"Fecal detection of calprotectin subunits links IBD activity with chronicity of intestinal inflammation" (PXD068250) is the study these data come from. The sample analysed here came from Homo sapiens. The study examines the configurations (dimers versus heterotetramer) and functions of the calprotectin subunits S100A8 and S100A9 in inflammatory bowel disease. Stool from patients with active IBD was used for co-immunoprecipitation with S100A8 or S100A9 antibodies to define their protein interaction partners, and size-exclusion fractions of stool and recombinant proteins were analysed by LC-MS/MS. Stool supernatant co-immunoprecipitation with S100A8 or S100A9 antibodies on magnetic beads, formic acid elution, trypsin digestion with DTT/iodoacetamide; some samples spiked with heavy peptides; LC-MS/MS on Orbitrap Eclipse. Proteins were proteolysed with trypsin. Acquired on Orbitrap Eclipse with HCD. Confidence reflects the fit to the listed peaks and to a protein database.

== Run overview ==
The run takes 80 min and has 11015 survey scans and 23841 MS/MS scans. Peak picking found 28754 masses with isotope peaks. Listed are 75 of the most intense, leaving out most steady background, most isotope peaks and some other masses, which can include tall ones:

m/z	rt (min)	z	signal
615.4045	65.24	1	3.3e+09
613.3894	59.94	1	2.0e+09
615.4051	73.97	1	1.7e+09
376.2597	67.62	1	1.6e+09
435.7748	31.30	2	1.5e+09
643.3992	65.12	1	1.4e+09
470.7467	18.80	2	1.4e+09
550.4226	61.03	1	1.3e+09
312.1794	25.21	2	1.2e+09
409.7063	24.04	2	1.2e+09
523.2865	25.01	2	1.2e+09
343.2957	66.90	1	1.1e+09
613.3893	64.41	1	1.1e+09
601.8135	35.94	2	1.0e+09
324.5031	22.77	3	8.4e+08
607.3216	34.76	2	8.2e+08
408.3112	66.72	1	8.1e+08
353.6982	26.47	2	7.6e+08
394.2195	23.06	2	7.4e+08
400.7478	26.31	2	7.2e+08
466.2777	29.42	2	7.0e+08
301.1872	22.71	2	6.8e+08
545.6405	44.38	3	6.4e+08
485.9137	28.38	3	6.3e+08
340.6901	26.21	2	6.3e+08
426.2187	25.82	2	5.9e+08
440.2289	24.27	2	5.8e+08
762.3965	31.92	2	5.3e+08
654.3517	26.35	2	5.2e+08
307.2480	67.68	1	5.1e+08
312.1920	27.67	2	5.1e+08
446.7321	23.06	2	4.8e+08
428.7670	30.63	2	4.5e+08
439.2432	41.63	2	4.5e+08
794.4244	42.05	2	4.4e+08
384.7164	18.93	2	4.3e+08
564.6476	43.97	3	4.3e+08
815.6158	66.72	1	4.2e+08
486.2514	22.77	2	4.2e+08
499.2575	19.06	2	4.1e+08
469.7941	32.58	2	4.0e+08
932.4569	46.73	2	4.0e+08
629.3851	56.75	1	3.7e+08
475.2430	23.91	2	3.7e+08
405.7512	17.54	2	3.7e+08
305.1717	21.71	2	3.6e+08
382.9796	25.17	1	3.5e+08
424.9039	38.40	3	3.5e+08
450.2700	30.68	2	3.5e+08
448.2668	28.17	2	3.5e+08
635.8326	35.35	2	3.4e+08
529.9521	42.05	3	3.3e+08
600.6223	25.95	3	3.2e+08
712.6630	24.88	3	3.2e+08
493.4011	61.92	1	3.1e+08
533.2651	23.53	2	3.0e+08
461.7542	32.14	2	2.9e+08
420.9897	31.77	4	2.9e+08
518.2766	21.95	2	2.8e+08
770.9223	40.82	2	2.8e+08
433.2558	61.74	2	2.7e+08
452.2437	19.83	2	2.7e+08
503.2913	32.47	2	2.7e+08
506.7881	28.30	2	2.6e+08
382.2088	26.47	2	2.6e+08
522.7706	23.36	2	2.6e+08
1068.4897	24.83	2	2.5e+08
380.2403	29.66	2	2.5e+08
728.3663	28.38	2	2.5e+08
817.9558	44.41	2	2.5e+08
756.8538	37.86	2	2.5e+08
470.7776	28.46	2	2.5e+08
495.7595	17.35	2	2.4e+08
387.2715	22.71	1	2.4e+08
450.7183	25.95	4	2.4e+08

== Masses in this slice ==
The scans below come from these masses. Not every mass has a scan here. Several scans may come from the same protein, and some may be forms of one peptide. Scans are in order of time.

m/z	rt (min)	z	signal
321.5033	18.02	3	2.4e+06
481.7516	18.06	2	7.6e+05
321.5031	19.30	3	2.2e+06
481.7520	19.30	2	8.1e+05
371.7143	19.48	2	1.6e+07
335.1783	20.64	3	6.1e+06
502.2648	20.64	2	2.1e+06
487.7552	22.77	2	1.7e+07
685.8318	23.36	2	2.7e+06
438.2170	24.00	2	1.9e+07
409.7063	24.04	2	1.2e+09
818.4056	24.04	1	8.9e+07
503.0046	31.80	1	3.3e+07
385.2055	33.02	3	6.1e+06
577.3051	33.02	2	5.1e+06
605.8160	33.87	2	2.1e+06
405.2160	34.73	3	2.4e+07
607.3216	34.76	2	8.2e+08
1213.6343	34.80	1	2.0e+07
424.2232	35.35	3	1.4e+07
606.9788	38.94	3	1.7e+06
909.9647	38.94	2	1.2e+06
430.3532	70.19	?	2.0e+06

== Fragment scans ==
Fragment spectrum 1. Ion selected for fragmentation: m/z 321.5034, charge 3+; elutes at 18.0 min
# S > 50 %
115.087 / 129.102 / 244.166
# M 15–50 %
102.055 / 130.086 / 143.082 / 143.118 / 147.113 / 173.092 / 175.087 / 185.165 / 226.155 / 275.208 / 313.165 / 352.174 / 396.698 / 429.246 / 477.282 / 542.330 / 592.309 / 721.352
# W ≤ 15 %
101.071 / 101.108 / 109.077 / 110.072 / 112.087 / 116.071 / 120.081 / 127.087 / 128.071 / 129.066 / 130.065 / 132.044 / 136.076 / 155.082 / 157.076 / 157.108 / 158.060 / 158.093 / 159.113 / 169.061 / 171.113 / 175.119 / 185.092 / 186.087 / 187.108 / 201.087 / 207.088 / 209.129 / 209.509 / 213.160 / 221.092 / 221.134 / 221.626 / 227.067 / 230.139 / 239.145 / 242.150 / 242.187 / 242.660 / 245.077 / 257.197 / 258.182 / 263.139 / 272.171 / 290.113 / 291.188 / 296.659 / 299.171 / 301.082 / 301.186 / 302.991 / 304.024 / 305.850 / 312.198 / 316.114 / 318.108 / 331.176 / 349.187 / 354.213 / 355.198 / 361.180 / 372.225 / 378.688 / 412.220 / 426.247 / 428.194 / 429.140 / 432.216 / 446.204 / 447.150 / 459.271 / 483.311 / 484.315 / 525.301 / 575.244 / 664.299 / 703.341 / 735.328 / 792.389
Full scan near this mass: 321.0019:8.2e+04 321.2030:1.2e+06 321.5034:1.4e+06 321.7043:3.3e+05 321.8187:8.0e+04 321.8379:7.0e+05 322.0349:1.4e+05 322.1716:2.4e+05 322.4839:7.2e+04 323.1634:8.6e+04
Sequence: VAAEDW[+15.9949]KK (confidence 0.90)
From: Immunoglobulin alpha-2 heavy chain (P0DOX2) (or a close relative)
Matched peaks: 101.108 is K immonium | 102.055 is E immonium | 129.102 is y1-H2O | 130.086 is y1-NH3 | 143.118 is a2 | 147.113 is y1 | 171.113 is b2 | 239.145 is y3++ | 242.150 is b3 | 257.197 is y2-H2O | 258.182 is y2-NH3 | 275.208 is y2 | 296.659 is y4++ | 316.114 is int. AED | 352.174 is y5-H2O++ | 361.180 is y5++ | 396.698 is y6++ | 429.140 is int. EDW[+15.9949]-H2O | 432.216 is y7++ | 446.204 is int. DW[+15.9949]K | 447.150 is int. EDW[+15.9949] | 459.271 is y3-H2O | 477.282 is y3 | 575.244 is int. EDW[+15.9949]K | 592.309 is y4 | 703.341 is y5-H2O | 721.352 is y5 | 792.389 is y6

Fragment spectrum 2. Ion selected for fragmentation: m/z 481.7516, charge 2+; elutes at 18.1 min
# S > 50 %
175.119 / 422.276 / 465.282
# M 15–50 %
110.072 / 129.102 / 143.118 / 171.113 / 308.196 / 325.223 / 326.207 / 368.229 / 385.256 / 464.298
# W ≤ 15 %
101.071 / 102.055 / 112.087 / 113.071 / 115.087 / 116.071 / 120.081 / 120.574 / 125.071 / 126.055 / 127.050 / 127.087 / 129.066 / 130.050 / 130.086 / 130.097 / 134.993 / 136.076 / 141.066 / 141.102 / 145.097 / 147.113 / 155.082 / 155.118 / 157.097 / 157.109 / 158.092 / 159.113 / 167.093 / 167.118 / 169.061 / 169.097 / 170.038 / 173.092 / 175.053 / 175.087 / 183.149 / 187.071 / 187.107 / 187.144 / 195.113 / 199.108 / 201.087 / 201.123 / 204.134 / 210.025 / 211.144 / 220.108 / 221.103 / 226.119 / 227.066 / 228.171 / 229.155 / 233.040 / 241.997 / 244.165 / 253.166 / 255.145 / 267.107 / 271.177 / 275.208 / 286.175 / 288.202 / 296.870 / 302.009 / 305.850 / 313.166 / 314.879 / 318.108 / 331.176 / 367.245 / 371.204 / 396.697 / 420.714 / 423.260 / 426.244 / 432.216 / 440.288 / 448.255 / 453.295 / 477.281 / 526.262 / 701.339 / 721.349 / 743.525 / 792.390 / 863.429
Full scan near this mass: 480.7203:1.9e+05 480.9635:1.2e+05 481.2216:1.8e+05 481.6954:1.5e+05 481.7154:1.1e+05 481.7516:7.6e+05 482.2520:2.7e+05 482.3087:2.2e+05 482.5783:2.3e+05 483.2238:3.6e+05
Sequence: VAAEDW[+15.9949]KK (confidence 0.40)
From: Immunoglobulin alpha-2 heavy chain (P0DOX2) (or a close relative), if the peptide is right
Matched peaks: 102.055 is E immonium | 129.102 is y1-H2O | 130.086 is y1-NH3 | 143.118 is a2 | 147.113 is y1 | 171.113 is b2 | 275.208 is y2 | 396.697 is y6++ | 432.216 is y7++ | 477.281 is y3 | 721.349 is y5 | 792.390 is y6 | 863.429 is y7

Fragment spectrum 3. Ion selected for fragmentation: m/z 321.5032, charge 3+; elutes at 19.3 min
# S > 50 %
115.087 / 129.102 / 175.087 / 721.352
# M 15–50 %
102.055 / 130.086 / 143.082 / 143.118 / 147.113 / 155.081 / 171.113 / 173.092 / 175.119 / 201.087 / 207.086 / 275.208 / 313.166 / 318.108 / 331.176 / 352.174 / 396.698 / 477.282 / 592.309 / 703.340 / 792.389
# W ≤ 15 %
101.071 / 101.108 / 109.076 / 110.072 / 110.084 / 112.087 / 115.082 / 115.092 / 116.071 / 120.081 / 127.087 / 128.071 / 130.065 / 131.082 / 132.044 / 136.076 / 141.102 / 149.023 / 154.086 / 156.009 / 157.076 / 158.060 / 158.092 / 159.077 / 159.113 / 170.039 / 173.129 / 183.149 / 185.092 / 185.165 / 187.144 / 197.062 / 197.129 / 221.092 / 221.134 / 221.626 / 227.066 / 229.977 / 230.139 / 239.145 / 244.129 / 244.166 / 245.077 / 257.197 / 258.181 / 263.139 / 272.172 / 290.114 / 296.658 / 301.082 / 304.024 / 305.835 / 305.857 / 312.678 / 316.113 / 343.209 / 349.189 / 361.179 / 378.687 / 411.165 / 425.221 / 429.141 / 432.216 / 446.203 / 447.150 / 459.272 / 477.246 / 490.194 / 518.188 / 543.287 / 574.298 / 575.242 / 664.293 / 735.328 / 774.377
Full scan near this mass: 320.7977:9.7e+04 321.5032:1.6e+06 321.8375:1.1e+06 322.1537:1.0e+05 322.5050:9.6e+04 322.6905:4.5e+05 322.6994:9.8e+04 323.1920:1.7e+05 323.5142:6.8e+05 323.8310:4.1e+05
Same precursor as scan 1. Shared peaks include that scan's y3++, y4, y4++, y5, y5++, y6, y6++ and y7++.
Sequence: VAAEDW[+15.9949]KK (confidence 0.90)
From: Immunoglobulin alpha-2 heavy chain (P0DOX2) (or a close relative)
Matched peaks: 101.108 is K immonium | 102.055 is E immonium | 129.102 is y1-H2O | 130.086 is y1-NH3 | 143.118 is a2 | 147.113 is y1 | 171.113 is b2 | 239.145 is y3++ | 257.197 is y2-H2O | 258.181 is y2-NH3 | 275.208 is y2 | 296.658 is y4++ | 316.113 is int. AED | 352.174 is y5-H2O++ | 361.179 is y5++ | 396.698 is y6++ | 429.141 is int. EDW[+15.9949]-H2O | 432.216 is y7++ | 446.203 is int. DW[+15.9949]K | 447.150 is int. EDW[+15.9949] | 459.272 is y3-H2O | 477.282 is y3 | 518.188 is int. AEDW[+15.9949] | 574.298 is y4-H2O | 592.309 is y4 | 703.340 is y5-H2O | 721.352 is y5 | 774.377 is y6-H2O | 792.389 is y6

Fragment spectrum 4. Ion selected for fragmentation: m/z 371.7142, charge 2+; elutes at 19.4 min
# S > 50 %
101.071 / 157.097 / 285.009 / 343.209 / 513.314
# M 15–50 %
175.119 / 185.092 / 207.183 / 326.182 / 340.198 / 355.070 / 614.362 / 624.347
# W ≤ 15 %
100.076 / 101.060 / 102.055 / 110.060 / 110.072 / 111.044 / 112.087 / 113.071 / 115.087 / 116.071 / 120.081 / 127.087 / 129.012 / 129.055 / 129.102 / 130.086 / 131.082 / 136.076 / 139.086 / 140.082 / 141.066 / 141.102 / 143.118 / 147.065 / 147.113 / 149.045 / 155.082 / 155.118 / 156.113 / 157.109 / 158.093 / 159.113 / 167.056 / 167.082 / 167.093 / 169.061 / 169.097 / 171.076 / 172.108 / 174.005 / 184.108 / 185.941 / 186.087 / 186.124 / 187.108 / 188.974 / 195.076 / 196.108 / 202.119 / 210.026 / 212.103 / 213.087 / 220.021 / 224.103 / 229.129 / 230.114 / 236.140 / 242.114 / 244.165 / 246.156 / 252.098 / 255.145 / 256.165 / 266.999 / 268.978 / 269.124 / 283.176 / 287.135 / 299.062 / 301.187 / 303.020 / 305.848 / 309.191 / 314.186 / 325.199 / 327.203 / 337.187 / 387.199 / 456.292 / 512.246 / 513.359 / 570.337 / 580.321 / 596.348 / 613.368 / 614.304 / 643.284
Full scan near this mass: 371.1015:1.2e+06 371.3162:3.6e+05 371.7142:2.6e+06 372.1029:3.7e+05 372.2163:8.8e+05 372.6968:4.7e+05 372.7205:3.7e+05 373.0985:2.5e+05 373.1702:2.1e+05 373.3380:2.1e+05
Sequence: TGAGLPAR (confidence 0.20); TGAGPLAR (confidence 0.10)
The order of two neighbouring residues is in doubt.
Matched peaks (best match): 112.087 is R-NH3 immonium | 131.082 is a2 | 141.066 is b2-H2O | 157.109 is y1-H2O | 158.093 is y1-NH3 | 175.119 is y1 | 186.087 is int. GAG | 202.119 is a3 | 212.103 is b3-H2O | 229.129 is y2-NH3 | 230.114 is b3 | 246.156 is y2 | 269.124 is b4-H2O | 287.135 is b4 | 325.199 is y3-H2O | 326.182 is y3-NH3 | 343.209 is y3 | 456.292 is y4 | 513.314 is y5 | 624.347 is y7-NH3

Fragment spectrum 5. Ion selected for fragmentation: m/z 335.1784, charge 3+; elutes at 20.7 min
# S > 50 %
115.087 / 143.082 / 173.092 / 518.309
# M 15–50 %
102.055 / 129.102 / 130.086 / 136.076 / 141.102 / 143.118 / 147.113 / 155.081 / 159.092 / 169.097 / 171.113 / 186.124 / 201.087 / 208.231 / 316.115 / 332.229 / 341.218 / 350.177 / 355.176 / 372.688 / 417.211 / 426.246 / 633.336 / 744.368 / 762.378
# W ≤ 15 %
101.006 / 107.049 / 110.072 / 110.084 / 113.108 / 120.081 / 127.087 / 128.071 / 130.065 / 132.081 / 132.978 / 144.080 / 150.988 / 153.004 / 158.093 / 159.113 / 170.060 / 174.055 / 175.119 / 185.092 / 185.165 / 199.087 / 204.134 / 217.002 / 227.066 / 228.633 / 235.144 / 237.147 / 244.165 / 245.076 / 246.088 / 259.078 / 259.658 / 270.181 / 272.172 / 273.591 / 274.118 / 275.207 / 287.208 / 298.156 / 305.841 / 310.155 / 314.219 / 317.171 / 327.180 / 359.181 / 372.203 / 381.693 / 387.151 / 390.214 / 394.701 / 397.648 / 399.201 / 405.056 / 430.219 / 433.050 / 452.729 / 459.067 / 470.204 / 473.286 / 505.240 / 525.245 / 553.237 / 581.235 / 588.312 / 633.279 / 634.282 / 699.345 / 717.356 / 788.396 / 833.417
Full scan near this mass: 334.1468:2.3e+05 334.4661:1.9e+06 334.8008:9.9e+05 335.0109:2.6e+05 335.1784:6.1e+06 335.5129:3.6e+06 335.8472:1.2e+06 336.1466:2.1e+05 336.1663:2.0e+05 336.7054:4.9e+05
Compared with scan 1, the neutral mass is about 41.02 Da heavier. Shared peaks include scan 1's b2 and y1. Moved by the same mass, divided by the ion's charge: that scan's y3 to 518.309, y3++ to 259.658, y4 to 633.336, y4++ to 317.171, y5 to 762.378.
Sequence: VAAEDWK[+57.0215]K (confidence 0.75)
From: Immunoglobulin alpha-2 heavy chain (P0DOX2) (or a close relative), if the peptide is right
Matched peaks: 102.055 is E immonium | 129.102 is y1-H2O | 130.086 is y1-NH3 | 143.118 is a2 | 147.113 is y1 | 159.092 is W immonium | 171.113 is b2 | 259.658 is y3++ | 314.219 is y2-H2O | 316.115 is int. AED | 317.171 is y4++ | 332.229 is y2 | 372.688 is y5-H2O++ | 381.693 is y5++ | 387.151 is int. AAED | 417.211 is y6++ | 452.729 is y7++ | 518.309 is y3 | 633.336 is y4 | 744.368 is y5-H2O | 762.378 is y5 | 833.417 is y6

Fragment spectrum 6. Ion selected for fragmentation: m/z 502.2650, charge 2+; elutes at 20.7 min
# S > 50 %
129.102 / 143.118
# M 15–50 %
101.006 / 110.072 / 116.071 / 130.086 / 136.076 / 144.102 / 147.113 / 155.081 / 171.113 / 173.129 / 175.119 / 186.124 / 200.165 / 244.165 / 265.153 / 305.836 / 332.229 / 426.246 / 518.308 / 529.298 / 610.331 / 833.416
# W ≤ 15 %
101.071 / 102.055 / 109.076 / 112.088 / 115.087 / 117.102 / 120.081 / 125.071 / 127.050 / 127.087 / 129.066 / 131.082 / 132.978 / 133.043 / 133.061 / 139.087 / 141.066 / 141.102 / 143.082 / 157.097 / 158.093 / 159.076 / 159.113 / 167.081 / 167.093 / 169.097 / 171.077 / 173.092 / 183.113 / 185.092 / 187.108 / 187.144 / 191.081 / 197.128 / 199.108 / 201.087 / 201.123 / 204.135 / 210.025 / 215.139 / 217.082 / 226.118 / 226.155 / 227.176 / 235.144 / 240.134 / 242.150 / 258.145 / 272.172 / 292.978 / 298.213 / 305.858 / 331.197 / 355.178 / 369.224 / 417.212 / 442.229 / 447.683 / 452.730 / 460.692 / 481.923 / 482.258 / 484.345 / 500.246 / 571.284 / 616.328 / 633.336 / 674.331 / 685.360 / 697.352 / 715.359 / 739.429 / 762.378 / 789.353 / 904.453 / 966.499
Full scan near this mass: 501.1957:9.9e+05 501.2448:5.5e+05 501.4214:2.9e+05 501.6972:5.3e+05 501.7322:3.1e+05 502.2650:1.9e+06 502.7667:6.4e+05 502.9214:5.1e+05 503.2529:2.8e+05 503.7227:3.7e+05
Against scan 1, the neutral mass is about 41.03 Da heavier. Recurring here: scan 1's b2, b3 and y1. Shifted by that mass, divided by the ion's charge: that scan's y3 to 518.308, y4 to 633.336, y5 to 762.378, y6 to 833.416, y6++ to 417.212.
Sequence: VAAEDWK[+57.0215]K (confidence 0.75)
From: Immunoglobulin alpha-2 heavy chain (P0DOX2) (or a close relative), if the peptide is right
Matched peaks: 102.055 is E immonium | 129.102 is y1-H2O | 130.086 is y1-NH3 | 143.118 is a2 | 147.113 is y1 | 171.113 is b2 | 242.150 is b3 | 332.229 is y2 | 417.212 is y6++ | 452.730 is y7++ | 518.308 is y3 | 633.336 is y4 | 762.378 is y5 | 833.416 is y6 | 904.453 is y7

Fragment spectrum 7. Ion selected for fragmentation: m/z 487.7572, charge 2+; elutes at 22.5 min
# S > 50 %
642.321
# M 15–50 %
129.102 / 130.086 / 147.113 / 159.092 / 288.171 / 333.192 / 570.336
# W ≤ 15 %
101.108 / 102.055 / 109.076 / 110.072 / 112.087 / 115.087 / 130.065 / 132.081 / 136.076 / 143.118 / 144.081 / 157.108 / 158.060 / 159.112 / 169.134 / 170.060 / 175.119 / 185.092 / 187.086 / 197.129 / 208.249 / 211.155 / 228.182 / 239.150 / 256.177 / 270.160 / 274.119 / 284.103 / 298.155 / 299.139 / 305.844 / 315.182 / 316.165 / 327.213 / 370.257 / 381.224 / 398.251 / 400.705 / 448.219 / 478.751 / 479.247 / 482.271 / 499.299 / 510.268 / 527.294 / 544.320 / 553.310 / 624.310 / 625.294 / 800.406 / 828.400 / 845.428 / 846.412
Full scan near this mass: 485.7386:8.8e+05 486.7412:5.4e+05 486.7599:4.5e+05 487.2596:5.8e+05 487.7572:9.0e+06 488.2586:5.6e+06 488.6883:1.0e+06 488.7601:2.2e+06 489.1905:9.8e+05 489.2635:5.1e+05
Sequence: RVAAEDWK (confidence 0.99)
From: Immunoglobulin alpha-2 heavy chain (P0DOX2) (or a close relative)
Matched peaks: 101.108 is K immonium | 102.055 is E immonium | 112.087 is R-NH3 immonium | 129.102 is y1-H2O | 130.086 is y1-NH3 | 147.113 is y1 | 159.092 is W immonium | 228.182 is a2 | 239.150 is b2-NH3 | 256.177 is b2 | 315.182 is y2-H2O | 316.165 is y2-NH3 | 327.213 is b3 | 333.192 is y2 | 370.257 is a4 | 381.224 is b4-NH3 | 398.251 is b4 | 448.219 is y3 | 478.751 is precursor-H2O++ | 479.247 is precursor-NH3++ | 499.299 is a5 | 510.268 is b5-NH3 | 527.294 is b5 | 624.310 is b6-H2O | 625.294 is b6-NH3 | 642.321 is b6 | 800.406 is a7 | 828.400 is b7

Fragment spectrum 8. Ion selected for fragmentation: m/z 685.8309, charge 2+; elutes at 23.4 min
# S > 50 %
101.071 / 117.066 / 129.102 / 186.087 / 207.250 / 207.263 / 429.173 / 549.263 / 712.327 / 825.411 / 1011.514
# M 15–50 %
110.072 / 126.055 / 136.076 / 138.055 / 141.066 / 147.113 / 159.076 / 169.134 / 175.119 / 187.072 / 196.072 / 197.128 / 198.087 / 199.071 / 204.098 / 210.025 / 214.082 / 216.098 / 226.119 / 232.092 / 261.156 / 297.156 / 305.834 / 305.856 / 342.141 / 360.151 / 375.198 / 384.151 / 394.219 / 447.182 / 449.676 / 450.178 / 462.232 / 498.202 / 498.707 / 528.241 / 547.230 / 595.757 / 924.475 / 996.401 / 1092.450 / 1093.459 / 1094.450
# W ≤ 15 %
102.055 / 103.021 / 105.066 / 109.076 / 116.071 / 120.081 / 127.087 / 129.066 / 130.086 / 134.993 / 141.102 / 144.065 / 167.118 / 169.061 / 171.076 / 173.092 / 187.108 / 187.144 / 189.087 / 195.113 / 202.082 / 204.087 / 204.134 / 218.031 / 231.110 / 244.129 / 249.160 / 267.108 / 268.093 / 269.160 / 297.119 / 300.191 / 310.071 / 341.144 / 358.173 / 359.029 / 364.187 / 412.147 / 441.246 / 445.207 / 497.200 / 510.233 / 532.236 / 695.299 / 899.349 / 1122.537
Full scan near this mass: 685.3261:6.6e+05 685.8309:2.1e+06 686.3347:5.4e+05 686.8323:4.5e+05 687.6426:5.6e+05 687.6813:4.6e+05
Sequence: [+57.0215]-SSQSVLYSSNNK (confidence 0.75)
From: Immunoglobulin kappa variable 4-1 (IGKV4-1, P06312), if the peptide is right
Matched peaks: 101.071 is Q immonium | 117.066 is a1 | 129.102 is y1-H2O | 130.086 is y1-NH3 | 136.076 is Y immonium | 147.113 is y1 | 204.098 is a2 | 214.082 is b2-H2O | 232.092 is b2 | 244.129 is y2-NH3 | 261.156 is y2 | 300.191 is int. SVL | 342.141 is b3-H2O | 358.173 is y3-NH3 | 360.151 is b3 | 364.187 is int. LYS | 375.198 is y3 | 429.173 is b4-H2O | 445.207 is y4-NH3 | 447.182 is b4 | 462.232 is y4 | 528.241 is b5-H2O | 532.236 is y5-NH3 | 549.263 is y5 | 695.299 is y6-NH3 | 712.327 is y6 | 825.411 is y7 | 924.475 is y8 | 1011.514 is y9 | 1122.537 is y10-NH3

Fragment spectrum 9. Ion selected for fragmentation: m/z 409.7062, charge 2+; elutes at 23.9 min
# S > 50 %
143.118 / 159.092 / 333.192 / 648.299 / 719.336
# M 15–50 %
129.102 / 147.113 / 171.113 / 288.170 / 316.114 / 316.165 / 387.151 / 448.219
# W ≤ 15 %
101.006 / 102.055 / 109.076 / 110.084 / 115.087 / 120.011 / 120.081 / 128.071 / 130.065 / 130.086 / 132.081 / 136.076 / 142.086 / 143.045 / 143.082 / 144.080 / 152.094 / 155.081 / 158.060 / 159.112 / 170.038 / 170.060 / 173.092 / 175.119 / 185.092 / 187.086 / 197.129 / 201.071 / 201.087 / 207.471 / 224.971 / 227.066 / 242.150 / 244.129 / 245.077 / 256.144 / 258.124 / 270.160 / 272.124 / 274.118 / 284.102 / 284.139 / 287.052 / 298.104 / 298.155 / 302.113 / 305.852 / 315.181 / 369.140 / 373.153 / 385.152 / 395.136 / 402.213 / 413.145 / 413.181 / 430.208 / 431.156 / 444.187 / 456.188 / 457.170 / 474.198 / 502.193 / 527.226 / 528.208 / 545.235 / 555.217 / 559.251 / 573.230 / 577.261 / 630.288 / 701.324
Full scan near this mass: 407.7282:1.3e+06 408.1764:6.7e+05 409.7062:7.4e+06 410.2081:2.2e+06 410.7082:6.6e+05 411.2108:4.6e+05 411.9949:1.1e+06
Relative to scan 7, the neutral mass is about 156.10 Da lighter. Recurring here: scan 7's y1, y2 and y3. Shifted by that mass: that scan's b3 to 171.113 (b2 here), b4 to 242.150 (b3 here).
Sequence: VAAEDWK (confidence 0.99)
From: Immunoglobulin alpha-2 heavy chain (P0DOX2) (or a close relative)
Matched peaks: 102.055 is E immonium | 115.087 is int. AA-CO | 129.102 is y1-H2O | 130.086 is y1-NH3 | 143.082 is int. AA | 143.118 is a2 | 147.113 is y1 | 159.092 is W immonium | 171.113 is b2 | 173.092 is int. AE-CO | 201.087 is int. AE | 227.066 is int. ED-H2O | 242.150 is b3 | 245.077 is int. ED | 272.124 is int. AAE | 274.118 is int. DW-CO | 298.104 is int. AED-H2O | 302.113 is int. DW | 315.181 is y2-H2O | 316.114 is int. AED | 316.165 is y2-NH3 | 333.192 is y2 | 387.151 is int. AAED | 413.145 is int. EDW-H2O | 430.208 is y3-H2O | 431.156 is int. EDW | 448.219 is y3 | 502.193 is int. AEDW | 559.251 is y4-H2O | 577.261 is y4 | 630.288 is y5-H2O | 648.299 is y5 | 701.324 is y6-H2O | 719.336 is y6

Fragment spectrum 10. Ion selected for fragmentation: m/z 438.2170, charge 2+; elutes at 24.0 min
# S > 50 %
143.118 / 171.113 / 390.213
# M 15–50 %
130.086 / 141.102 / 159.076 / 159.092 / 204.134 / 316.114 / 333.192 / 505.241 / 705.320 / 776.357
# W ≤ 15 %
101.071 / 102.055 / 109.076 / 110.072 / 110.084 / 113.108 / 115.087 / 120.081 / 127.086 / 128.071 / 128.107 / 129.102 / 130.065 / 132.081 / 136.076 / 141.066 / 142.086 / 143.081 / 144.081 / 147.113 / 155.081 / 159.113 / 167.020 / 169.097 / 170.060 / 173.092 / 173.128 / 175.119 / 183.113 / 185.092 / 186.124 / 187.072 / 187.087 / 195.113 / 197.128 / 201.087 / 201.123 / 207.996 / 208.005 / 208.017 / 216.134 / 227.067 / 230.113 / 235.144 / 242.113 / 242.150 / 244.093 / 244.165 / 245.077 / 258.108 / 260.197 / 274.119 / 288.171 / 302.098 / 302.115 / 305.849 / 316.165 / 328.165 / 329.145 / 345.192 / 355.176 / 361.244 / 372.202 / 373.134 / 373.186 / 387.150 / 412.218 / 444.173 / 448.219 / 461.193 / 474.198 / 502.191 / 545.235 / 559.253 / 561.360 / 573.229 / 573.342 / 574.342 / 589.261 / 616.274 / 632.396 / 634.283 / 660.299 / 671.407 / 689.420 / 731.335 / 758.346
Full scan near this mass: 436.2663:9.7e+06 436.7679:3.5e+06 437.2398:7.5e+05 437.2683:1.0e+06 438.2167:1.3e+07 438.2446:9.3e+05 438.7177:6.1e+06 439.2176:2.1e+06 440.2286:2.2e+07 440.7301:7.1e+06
Sequence: VAAED[+57.0215]WK (confidence 0.30); VAAEDWK[+57.0215] (confidence 0.15); VAAE[+57.0215]DWK (confidence 0.10)
Positional isomers that this scan does not fully resolve.
From: Immunoglobulin alpha-2 heavy chain (P0DOX2) (or a close relative), if the peptide is right
Matched peaks (best match): 102.055 is E immonium | 129.102 is y1-H2O | 130.086 is y1-NH3 | 143.118 is a2 | 147.113 is y1 | 159.092 is W immonium | 171.113 is b2 | 242.150 is b3 | 316.165 is y2-NH3 | 333.192 is y2 | 373.134 is int. AED[+57.0215] | 444.173 is int. AAED[+57.0215] | 505.241 is y3 | 616.274 is y4-H2O | 634.283 is y4 | 705.320 is y5 | 758.346 is y6-H2O | 776.357 is y6

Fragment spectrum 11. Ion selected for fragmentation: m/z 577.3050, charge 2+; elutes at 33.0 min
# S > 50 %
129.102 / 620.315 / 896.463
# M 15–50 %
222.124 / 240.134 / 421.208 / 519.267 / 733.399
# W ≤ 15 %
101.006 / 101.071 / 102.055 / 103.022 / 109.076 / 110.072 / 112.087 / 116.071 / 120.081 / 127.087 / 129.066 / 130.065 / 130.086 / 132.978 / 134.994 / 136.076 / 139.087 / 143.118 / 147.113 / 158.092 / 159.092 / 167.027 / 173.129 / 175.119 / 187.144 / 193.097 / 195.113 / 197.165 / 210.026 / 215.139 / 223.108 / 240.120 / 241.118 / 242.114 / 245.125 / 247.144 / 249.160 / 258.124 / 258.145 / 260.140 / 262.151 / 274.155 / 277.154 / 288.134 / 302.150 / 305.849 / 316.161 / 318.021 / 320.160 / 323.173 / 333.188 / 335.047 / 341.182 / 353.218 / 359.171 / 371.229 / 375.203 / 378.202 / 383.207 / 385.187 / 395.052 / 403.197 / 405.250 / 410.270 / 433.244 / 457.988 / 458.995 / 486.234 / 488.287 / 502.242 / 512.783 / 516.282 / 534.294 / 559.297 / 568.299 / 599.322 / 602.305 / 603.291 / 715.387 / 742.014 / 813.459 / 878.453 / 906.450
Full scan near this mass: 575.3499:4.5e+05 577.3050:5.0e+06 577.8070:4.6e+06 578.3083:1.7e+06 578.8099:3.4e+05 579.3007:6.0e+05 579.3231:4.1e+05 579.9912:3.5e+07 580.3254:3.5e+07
Sequence: EKYLTWASR (confidence 0.99)
From: Immunoglobulin alpha-2 heavy chain (P0DOX2) (or a close relative)
Matched peaks: 102.055 is a1 | 112.087 is R-NH3 immonium | 136.076 is Y immonium | 158.092 is y1-NH3 | 159.092 is W immonium | 175.119 is y1 | 187.144 is int. LT-CO | 215.139 is int. LT | 240.134 is b2-H2O | 241.118 is b2-NH3 | 245.125 is y2-NH3 | 249.160 is int. YL-CO | 258.124 is int. WA | 258.145 is b2 | 260.140 is y4++ | 262.151 is y2 | 277.154 is int. YL | 288.134 is int. TW | 302.150 is y5-NH3++ | 316.161 is y3-NH3 | 333.188 is y3 | 359.171 is int. TWA | 378.202 is int. YLT | 403.197 is b3-H2O | 405.250 is int. KYL | 421.208 is b3 | 502.242 is y4-NH3 | 512.783 is y8++ | 516.282 is b4-H2O | 519.267 is y4 | 534.294 is b4 | 568.299 is precursor-H2O++ | 602.305 is y5-H2O | 603.291 is y5-NH3 | 620.315 is y5 | 715.387 is y6-H2O | 733.399 is y6 | 878.453 is y7-H2O | 896.463 is y7

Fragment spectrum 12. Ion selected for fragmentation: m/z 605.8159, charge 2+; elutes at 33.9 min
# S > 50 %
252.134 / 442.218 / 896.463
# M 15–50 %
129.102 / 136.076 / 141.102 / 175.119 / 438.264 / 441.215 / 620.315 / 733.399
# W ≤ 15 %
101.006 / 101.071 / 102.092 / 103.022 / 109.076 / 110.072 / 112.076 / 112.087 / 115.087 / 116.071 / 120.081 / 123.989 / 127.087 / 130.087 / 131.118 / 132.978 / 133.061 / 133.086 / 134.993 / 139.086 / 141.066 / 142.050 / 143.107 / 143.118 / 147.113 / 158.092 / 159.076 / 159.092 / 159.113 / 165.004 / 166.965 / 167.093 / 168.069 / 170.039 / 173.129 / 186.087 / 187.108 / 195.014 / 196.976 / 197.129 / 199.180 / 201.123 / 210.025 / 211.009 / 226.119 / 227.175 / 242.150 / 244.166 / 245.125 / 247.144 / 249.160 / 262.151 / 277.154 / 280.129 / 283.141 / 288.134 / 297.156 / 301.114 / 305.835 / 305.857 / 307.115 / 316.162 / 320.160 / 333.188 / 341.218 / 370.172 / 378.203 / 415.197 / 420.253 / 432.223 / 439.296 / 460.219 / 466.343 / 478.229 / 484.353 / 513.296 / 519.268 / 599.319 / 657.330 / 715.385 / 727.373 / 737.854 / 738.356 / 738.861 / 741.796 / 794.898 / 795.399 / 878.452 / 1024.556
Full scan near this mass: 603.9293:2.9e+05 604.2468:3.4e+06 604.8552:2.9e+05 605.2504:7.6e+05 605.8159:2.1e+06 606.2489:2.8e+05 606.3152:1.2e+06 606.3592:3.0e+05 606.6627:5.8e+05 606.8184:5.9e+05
Sequence: E[+57.0215]KYLTWASR (confidence 0.40); [+57.0215]-EKYLTWASR (confidence 0.35); EK[+57.0215]YLTWASR (confidence 0.15)
Positional isomers that this scan does not fully resolve.
From: Immunoglobulin alpha-2 heavy chain (P0DOX2) (or a close relative)
Matched peaks (best match): 112.087 is R-NH3 immonium | 136.076 is Y immonium | 158.092 is y1-NH3 | 159.076 is a1 | 159.092 is W immonium | 175.119 is y1 | 245.125 is y2-NH3 | 262.151 is y2 | 297.156 is b2-H2O | 316.162 is y3-NH3 | 333.188 is y3 | 378.203 is int. YLT | 460.219 is b3-H2O | 478.229 is b3 | 519.268 is y4 | 620.315 is y5 | 715.385 is y6-H2O | 733.399 is y6 | 896.463 is y7 | 1024.556 is y8

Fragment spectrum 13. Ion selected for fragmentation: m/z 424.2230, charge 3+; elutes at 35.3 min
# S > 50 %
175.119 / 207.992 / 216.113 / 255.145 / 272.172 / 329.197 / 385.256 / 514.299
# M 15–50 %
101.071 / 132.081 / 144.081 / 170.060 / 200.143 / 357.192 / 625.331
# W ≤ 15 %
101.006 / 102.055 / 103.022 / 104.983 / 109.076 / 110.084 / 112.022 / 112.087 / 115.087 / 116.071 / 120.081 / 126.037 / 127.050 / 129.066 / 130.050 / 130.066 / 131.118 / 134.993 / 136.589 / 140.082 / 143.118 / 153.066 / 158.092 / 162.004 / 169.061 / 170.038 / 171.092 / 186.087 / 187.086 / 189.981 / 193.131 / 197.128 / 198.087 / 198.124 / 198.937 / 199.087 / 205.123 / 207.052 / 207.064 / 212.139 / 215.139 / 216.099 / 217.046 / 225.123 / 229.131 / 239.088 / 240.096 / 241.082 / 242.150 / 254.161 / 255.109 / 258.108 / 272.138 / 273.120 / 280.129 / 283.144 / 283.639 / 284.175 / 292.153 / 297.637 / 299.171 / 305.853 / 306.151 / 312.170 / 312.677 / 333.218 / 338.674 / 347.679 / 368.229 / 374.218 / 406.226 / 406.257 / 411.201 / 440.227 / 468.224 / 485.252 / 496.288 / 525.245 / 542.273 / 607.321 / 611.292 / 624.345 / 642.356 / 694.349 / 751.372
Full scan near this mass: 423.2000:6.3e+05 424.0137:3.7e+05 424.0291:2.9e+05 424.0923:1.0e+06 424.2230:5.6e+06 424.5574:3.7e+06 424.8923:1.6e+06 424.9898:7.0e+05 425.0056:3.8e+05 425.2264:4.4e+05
Sequence: [+57.0215]-WLQGSQELPR (confidence 0.65)
From: Immunoglobulin alpha-2 heavy chain (P0DOX2) (or a close relative), if the peptide is right
Matched peaks: 101.071 is Q immonium | 102.055 is E immonium | 112.087 is R-NH3 immonium | 136.589 is y2++ | 158.092 is y1-NH3 | 175.119 is y1 | 186.087 is int. QG | 193.131 is y3++ | 198.087 is int. SQ-H2O | 216.099 is int. SQ | 216.113 is a1 | 240.096 is int. QE-H2O | 242.150 is int. LQ | 254.161 is y2-H2O | 255.109 is int. QGS-H2O | 255.145 is y2-NH3 | 258.108 is int. QE | 272.172 is y2 | 273.120 is int. QGS | 299.171 is int. LQG | 312.677 is y5-H2O++ | 329.197 is a2 | 357.192 is b2 | 368.229 is y3-NH3 | 385.256 is y3 | 468.224 is b3-NH3 | 485.252 is b3 | 496.288 is y4-H2O | 514.299 is y4 | 525.245 is b4-NH3 | 542.273 is b4 | 611.292 is b5-H2O | 624.345 is y5-H2O | 625.331 is y5-NH3 | 642.356 is y5

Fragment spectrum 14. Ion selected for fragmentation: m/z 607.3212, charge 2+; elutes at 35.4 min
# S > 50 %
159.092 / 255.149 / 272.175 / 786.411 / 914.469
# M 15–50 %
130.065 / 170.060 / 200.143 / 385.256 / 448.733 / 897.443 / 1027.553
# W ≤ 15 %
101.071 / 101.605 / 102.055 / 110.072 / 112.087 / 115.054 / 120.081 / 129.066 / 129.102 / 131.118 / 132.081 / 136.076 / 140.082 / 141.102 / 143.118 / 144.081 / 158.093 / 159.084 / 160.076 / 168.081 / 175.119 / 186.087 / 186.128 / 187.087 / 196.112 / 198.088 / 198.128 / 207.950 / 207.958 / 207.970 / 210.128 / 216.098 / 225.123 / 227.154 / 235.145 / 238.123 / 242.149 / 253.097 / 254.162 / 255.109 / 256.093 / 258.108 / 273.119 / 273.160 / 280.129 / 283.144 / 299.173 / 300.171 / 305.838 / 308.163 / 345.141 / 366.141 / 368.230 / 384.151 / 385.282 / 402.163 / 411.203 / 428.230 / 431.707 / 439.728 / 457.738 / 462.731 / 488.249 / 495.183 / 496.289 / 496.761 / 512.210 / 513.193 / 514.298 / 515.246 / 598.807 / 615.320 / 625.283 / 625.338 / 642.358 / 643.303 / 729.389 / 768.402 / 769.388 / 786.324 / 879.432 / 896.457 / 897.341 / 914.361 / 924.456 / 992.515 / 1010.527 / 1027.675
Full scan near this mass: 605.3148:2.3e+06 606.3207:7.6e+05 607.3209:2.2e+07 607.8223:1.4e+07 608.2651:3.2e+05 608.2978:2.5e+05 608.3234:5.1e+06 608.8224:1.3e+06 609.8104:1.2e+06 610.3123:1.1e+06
Sequence: WLQGSQELPR (confidence 0.99)
From: Immunoglobulin alpha-2 heavy chain (P0DOX2) (or a close relative)
Matched peaks: 101.071 is Q immonium | 102.055 is E immonium | 112.087 is R-NH3 immonium | 158.093 is y1-NH3 | 159.092 is W immonium | 175.119 is y1 | 186.087 is int. QG | 198.088 is int. SQ-H2O | 216.098 is int. SQ | 242.149 is int. LQ | 254.162 is y2-H2O | 255.109 is int. QGS-H2O | 258.108 is int. QE | 272.175 is y2 | 273.119 is int. QGS | 299.173 is int. LQG | 300.171 is b2 | 345.141 is int. SQE | 368.230 is y3-NH3 | 385.256 is y3 | 402.163 is int. GSQE | 411.203 is b3-NH3 | 428.230 is b3 | 448.733 is y8-H2O++ | 457.738 is y8++ | 496.289 is y4-H2O | 514.298 is y4 | 598.807 is precursor-NH3++ | 642.358 is y5 | 729.389 is y6 | 768.402 is y7-H2O | 769.388 is y7-NH3 | 786.411 is y7 | 896.457 is y8-H2O | 897.443 is y8-NH3 | 914.469 is y8 | 924.456 is b8-H2O | 1010.527 is y9-NH3 | 1027.553 is y9

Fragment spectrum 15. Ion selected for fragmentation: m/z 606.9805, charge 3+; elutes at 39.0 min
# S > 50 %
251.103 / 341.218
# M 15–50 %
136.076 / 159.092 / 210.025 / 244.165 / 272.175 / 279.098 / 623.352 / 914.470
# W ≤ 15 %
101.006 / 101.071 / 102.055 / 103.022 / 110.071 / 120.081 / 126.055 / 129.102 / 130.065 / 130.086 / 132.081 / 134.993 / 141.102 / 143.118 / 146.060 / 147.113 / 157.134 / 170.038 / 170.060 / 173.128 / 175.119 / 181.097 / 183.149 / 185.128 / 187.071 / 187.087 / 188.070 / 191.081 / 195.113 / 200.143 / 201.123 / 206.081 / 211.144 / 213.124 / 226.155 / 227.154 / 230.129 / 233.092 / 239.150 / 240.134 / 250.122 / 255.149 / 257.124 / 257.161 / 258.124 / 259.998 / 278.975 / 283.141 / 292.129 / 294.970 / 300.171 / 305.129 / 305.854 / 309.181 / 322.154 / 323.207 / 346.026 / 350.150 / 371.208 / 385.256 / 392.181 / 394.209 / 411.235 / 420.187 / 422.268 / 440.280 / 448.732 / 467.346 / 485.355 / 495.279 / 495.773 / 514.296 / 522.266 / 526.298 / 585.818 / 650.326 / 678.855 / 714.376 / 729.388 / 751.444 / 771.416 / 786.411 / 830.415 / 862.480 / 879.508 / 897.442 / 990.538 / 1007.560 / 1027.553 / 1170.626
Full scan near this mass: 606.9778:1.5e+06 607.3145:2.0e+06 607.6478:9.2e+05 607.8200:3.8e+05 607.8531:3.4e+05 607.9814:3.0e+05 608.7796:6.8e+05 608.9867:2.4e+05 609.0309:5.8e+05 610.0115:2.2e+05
Sequence: N[+0.9840]YLAWYQQKPGQPPK (confidence 0.98)
From: Immunoglobulin kappa variable 4-1 (IGKV4-1, P06312)
Matched peaks: 101.071 is Q immonium | 129.102 is y1-H2O | 130.086 is y1-NH3 | 136.076 is Y immonium | 147.113 is y1 | 157.134 is int. LA-CO | 159.092 is W immonium | 185.128 is int. LA | 195.113 is int. PP | 226.155 is y2-H2O | 230.129 is int. AW-CO | 244.165 is y2 | 251.103 is a2 | 257.124 is int. QQ | 257.161 is int. QK | 258.124 is int. AW | 279.098 is b2 | 283.141 is int. PGQ | 292.129 is int. YQ | 322.154 is int. WY-CO | 323.207 is y3-H2O | 341.218 is y3 | 350.150 is int. WY | 371.208 is int. LAW | 392.181 is b3 | 411.235 is int. QKPG | 420.187 is int. YQQ | 495.773 is y9-NH3++ | 526.298 is y5 | 585.818 is y10++ | 623.352 is y6 | 678.855 is y11++ | 714.376 is y12++ | 751.444 is y7 | 862.480 is y8-NH3 | 879.508 is y8 | 990.538 is y9-NH3 | 1007.560 is y9 | 1170.626 is y10

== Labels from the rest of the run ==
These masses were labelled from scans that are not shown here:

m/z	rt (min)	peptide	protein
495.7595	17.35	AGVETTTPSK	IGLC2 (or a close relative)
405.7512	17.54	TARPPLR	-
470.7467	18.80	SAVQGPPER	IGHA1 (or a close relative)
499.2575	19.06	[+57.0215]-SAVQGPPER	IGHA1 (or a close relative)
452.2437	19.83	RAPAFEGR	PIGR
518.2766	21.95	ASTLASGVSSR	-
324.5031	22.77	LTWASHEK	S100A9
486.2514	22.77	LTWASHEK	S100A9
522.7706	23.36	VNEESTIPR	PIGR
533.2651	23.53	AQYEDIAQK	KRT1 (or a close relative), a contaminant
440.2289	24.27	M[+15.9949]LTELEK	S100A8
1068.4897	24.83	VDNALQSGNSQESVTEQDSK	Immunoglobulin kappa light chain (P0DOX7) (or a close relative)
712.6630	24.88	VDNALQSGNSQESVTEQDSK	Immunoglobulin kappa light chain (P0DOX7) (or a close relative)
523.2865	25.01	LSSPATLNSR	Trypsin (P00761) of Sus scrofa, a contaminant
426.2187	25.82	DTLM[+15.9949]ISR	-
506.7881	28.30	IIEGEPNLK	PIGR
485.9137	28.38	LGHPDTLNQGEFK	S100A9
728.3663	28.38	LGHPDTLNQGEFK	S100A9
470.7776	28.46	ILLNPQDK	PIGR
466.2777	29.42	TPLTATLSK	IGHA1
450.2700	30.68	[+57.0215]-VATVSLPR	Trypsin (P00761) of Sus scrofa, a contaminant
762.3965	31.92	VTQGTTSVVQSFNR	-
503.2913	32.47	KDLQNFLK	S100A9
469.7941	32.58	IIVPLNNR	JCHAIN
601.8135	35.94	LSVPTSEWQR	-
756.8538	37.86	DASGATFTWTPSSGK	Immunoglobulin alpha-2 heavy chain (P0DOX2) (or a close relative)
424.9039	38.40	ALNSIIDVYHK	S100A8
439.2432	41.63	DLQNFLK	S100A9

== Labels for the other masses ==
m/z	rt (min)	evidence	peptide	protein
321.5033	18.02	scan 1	VAAEDW[+15.9949]KK	Immunoglobulin alpha-2 heavy chain (P0DOX2) (or a close relative)
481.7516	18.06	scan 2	VAAEDW[+15.9949]KK (only a guess)	Immunoglobulin alpha-2 heavy chain (P0DOX2) (or a close relative), if the peptide is right
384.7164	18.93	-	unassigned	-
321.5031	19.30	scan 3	VAAEDW[+15.9949]KK	Immunoglobulin alpha-2 heavy chain (P0DOX2) (or a close relative)
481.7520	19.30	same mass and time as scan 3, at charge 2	VAAEDW[+15.9949]KK	Immunoglobulin alpha-2 heavy chain (P0DOX2) (or a close relative)
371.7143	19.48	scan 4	TGAGLPAR (only a guess)	-
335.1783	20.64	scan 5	VAAEDWK[+57.0215]K (uncertain)	Immunoglobulin alpha-2 heavy chain (P0DOX2) (or a close relative), if the peptide is right
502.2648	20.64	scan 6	VAAEDWK[+57.0215]K (uncertain)	Immunoglobulin alpha-2 heavy chain (P0DOX2) (or a close relative), if the peptide is right
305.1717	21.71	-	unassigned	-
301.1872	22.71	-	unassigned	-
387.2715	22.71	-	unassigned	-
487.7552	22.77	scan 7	RVAAEDWK	Immunoglobulin alpha-2 heavy chain (P0DOX2) (or a close relative)
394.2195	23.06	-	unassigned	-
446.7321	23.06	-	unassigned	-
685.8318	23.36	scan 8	[+57.0215]-SSQSVLYSSNNK (uncertain)	IGKV4-1, if the peptide is right
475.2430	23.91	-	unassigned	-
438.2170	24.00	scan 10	VAAED[+57.0215]WK (only a guess)	Immunoglobulin alpha-2 heavy chain (P0DOX2) (or a close relative), if the peptide is right
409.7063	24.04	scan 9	VAAEDWK	Immunoglobulin alpha-2 heavy chain (P0DOX2) (or a close relative)
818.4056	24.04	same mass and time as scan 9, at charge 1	VAAEDWK	Immunoglobulin alpha-2 heavy chain (P0DOX2) (or a close relative)
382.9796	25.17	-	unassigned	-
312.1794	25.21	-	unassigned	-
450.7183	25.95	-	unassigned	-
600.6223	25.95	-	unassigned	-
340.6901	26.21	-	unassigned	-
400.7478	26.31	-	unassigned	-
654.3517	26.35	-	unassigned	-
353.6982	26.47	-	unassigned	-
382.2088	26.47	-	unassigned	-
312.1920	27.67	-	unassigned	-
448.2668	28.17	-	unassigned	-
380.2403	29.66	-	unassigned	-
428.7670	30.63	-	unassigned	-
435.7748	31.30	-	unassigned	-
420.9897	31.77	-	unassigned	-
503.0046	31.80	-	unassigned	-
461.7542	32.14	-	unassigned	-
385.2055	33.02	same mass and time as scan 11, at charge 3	EKYLTWASR	Immunoglobulin alpha-2 heavy chain (P0DOX2) (or a close relative)
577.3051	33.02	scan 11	EKYLTWASR	Immunoglobulin alpha-2 heavy chain (P0DOX2) (or a close relative)
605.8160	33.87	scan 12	E[+57.0215]KYLTWASR (site uncertain)	Immunoglobulin alpha-2 heavy chain (P0DOX2) (or a close relative)
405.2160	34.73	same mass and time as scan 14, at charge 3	WLQGSQELPR	Immunoglobulin alpha-2 heavy chain (P0DOX2) (or a close relative)
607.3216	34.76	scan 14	WLQGSQELPR	Immunoglobulin alpha-2 heavy chain (P0DOX2) (or a close relative)
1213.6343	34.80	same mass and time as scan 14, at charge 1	WLQGSQELPR	Immunoglobulin alpha-2 heavy chain (P0DOX2) (or a close relative)
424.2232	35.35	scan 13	[+57.0215]-WLQGSQELPR (uncertain)	Immunoglobulin alpha-2 heavy chain (P0DOX2) (or a close relative), if the peptide is right
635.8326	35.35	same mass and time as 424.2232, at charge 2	[+57.0215]-WLQGSQELPR (uncertain)	Immunoglobulin alpha-2 heavy chain (P0DOX2) (or a close relative), if the peptide is right
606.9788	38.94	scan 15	N[+0.9840]YLAWYQQKPGQPPK	IGKV4-1
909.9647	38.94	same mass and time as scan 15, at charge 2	N[+0.9840]YLAWYQQKPGQPPK	IGKV4-1
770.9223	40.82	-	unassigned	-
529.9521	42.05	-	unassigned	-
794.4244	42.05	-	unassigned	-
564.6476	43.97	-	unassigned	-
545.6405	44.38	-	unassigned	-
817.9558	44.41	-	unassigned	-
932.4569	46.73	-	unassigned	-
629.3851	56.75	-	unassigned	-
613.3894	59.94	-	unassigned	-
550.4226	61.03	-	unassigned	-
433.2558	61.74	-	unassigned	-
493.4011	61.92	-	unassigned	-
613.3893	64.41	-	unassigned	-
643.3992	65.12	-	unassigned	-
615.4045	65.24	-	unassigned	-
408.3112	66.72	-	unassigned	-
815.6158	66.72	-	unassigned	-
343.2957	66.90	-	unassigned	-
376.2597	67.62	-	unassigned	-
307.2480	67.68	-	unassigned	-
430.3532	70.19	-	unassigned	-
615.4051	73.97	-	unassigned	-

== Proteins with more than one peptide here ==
- Scans 1, 3, 7, 9, 11, 12 and 14: 5 peptides of Immunoglobulin alpha-2 heavy chain (P0DOX2). These scans cover residues 366-384 and 401-409 of its 455 residues. Each could also come from a close relative. Scans 2, 5, 6, 10 and 13 may belong here too.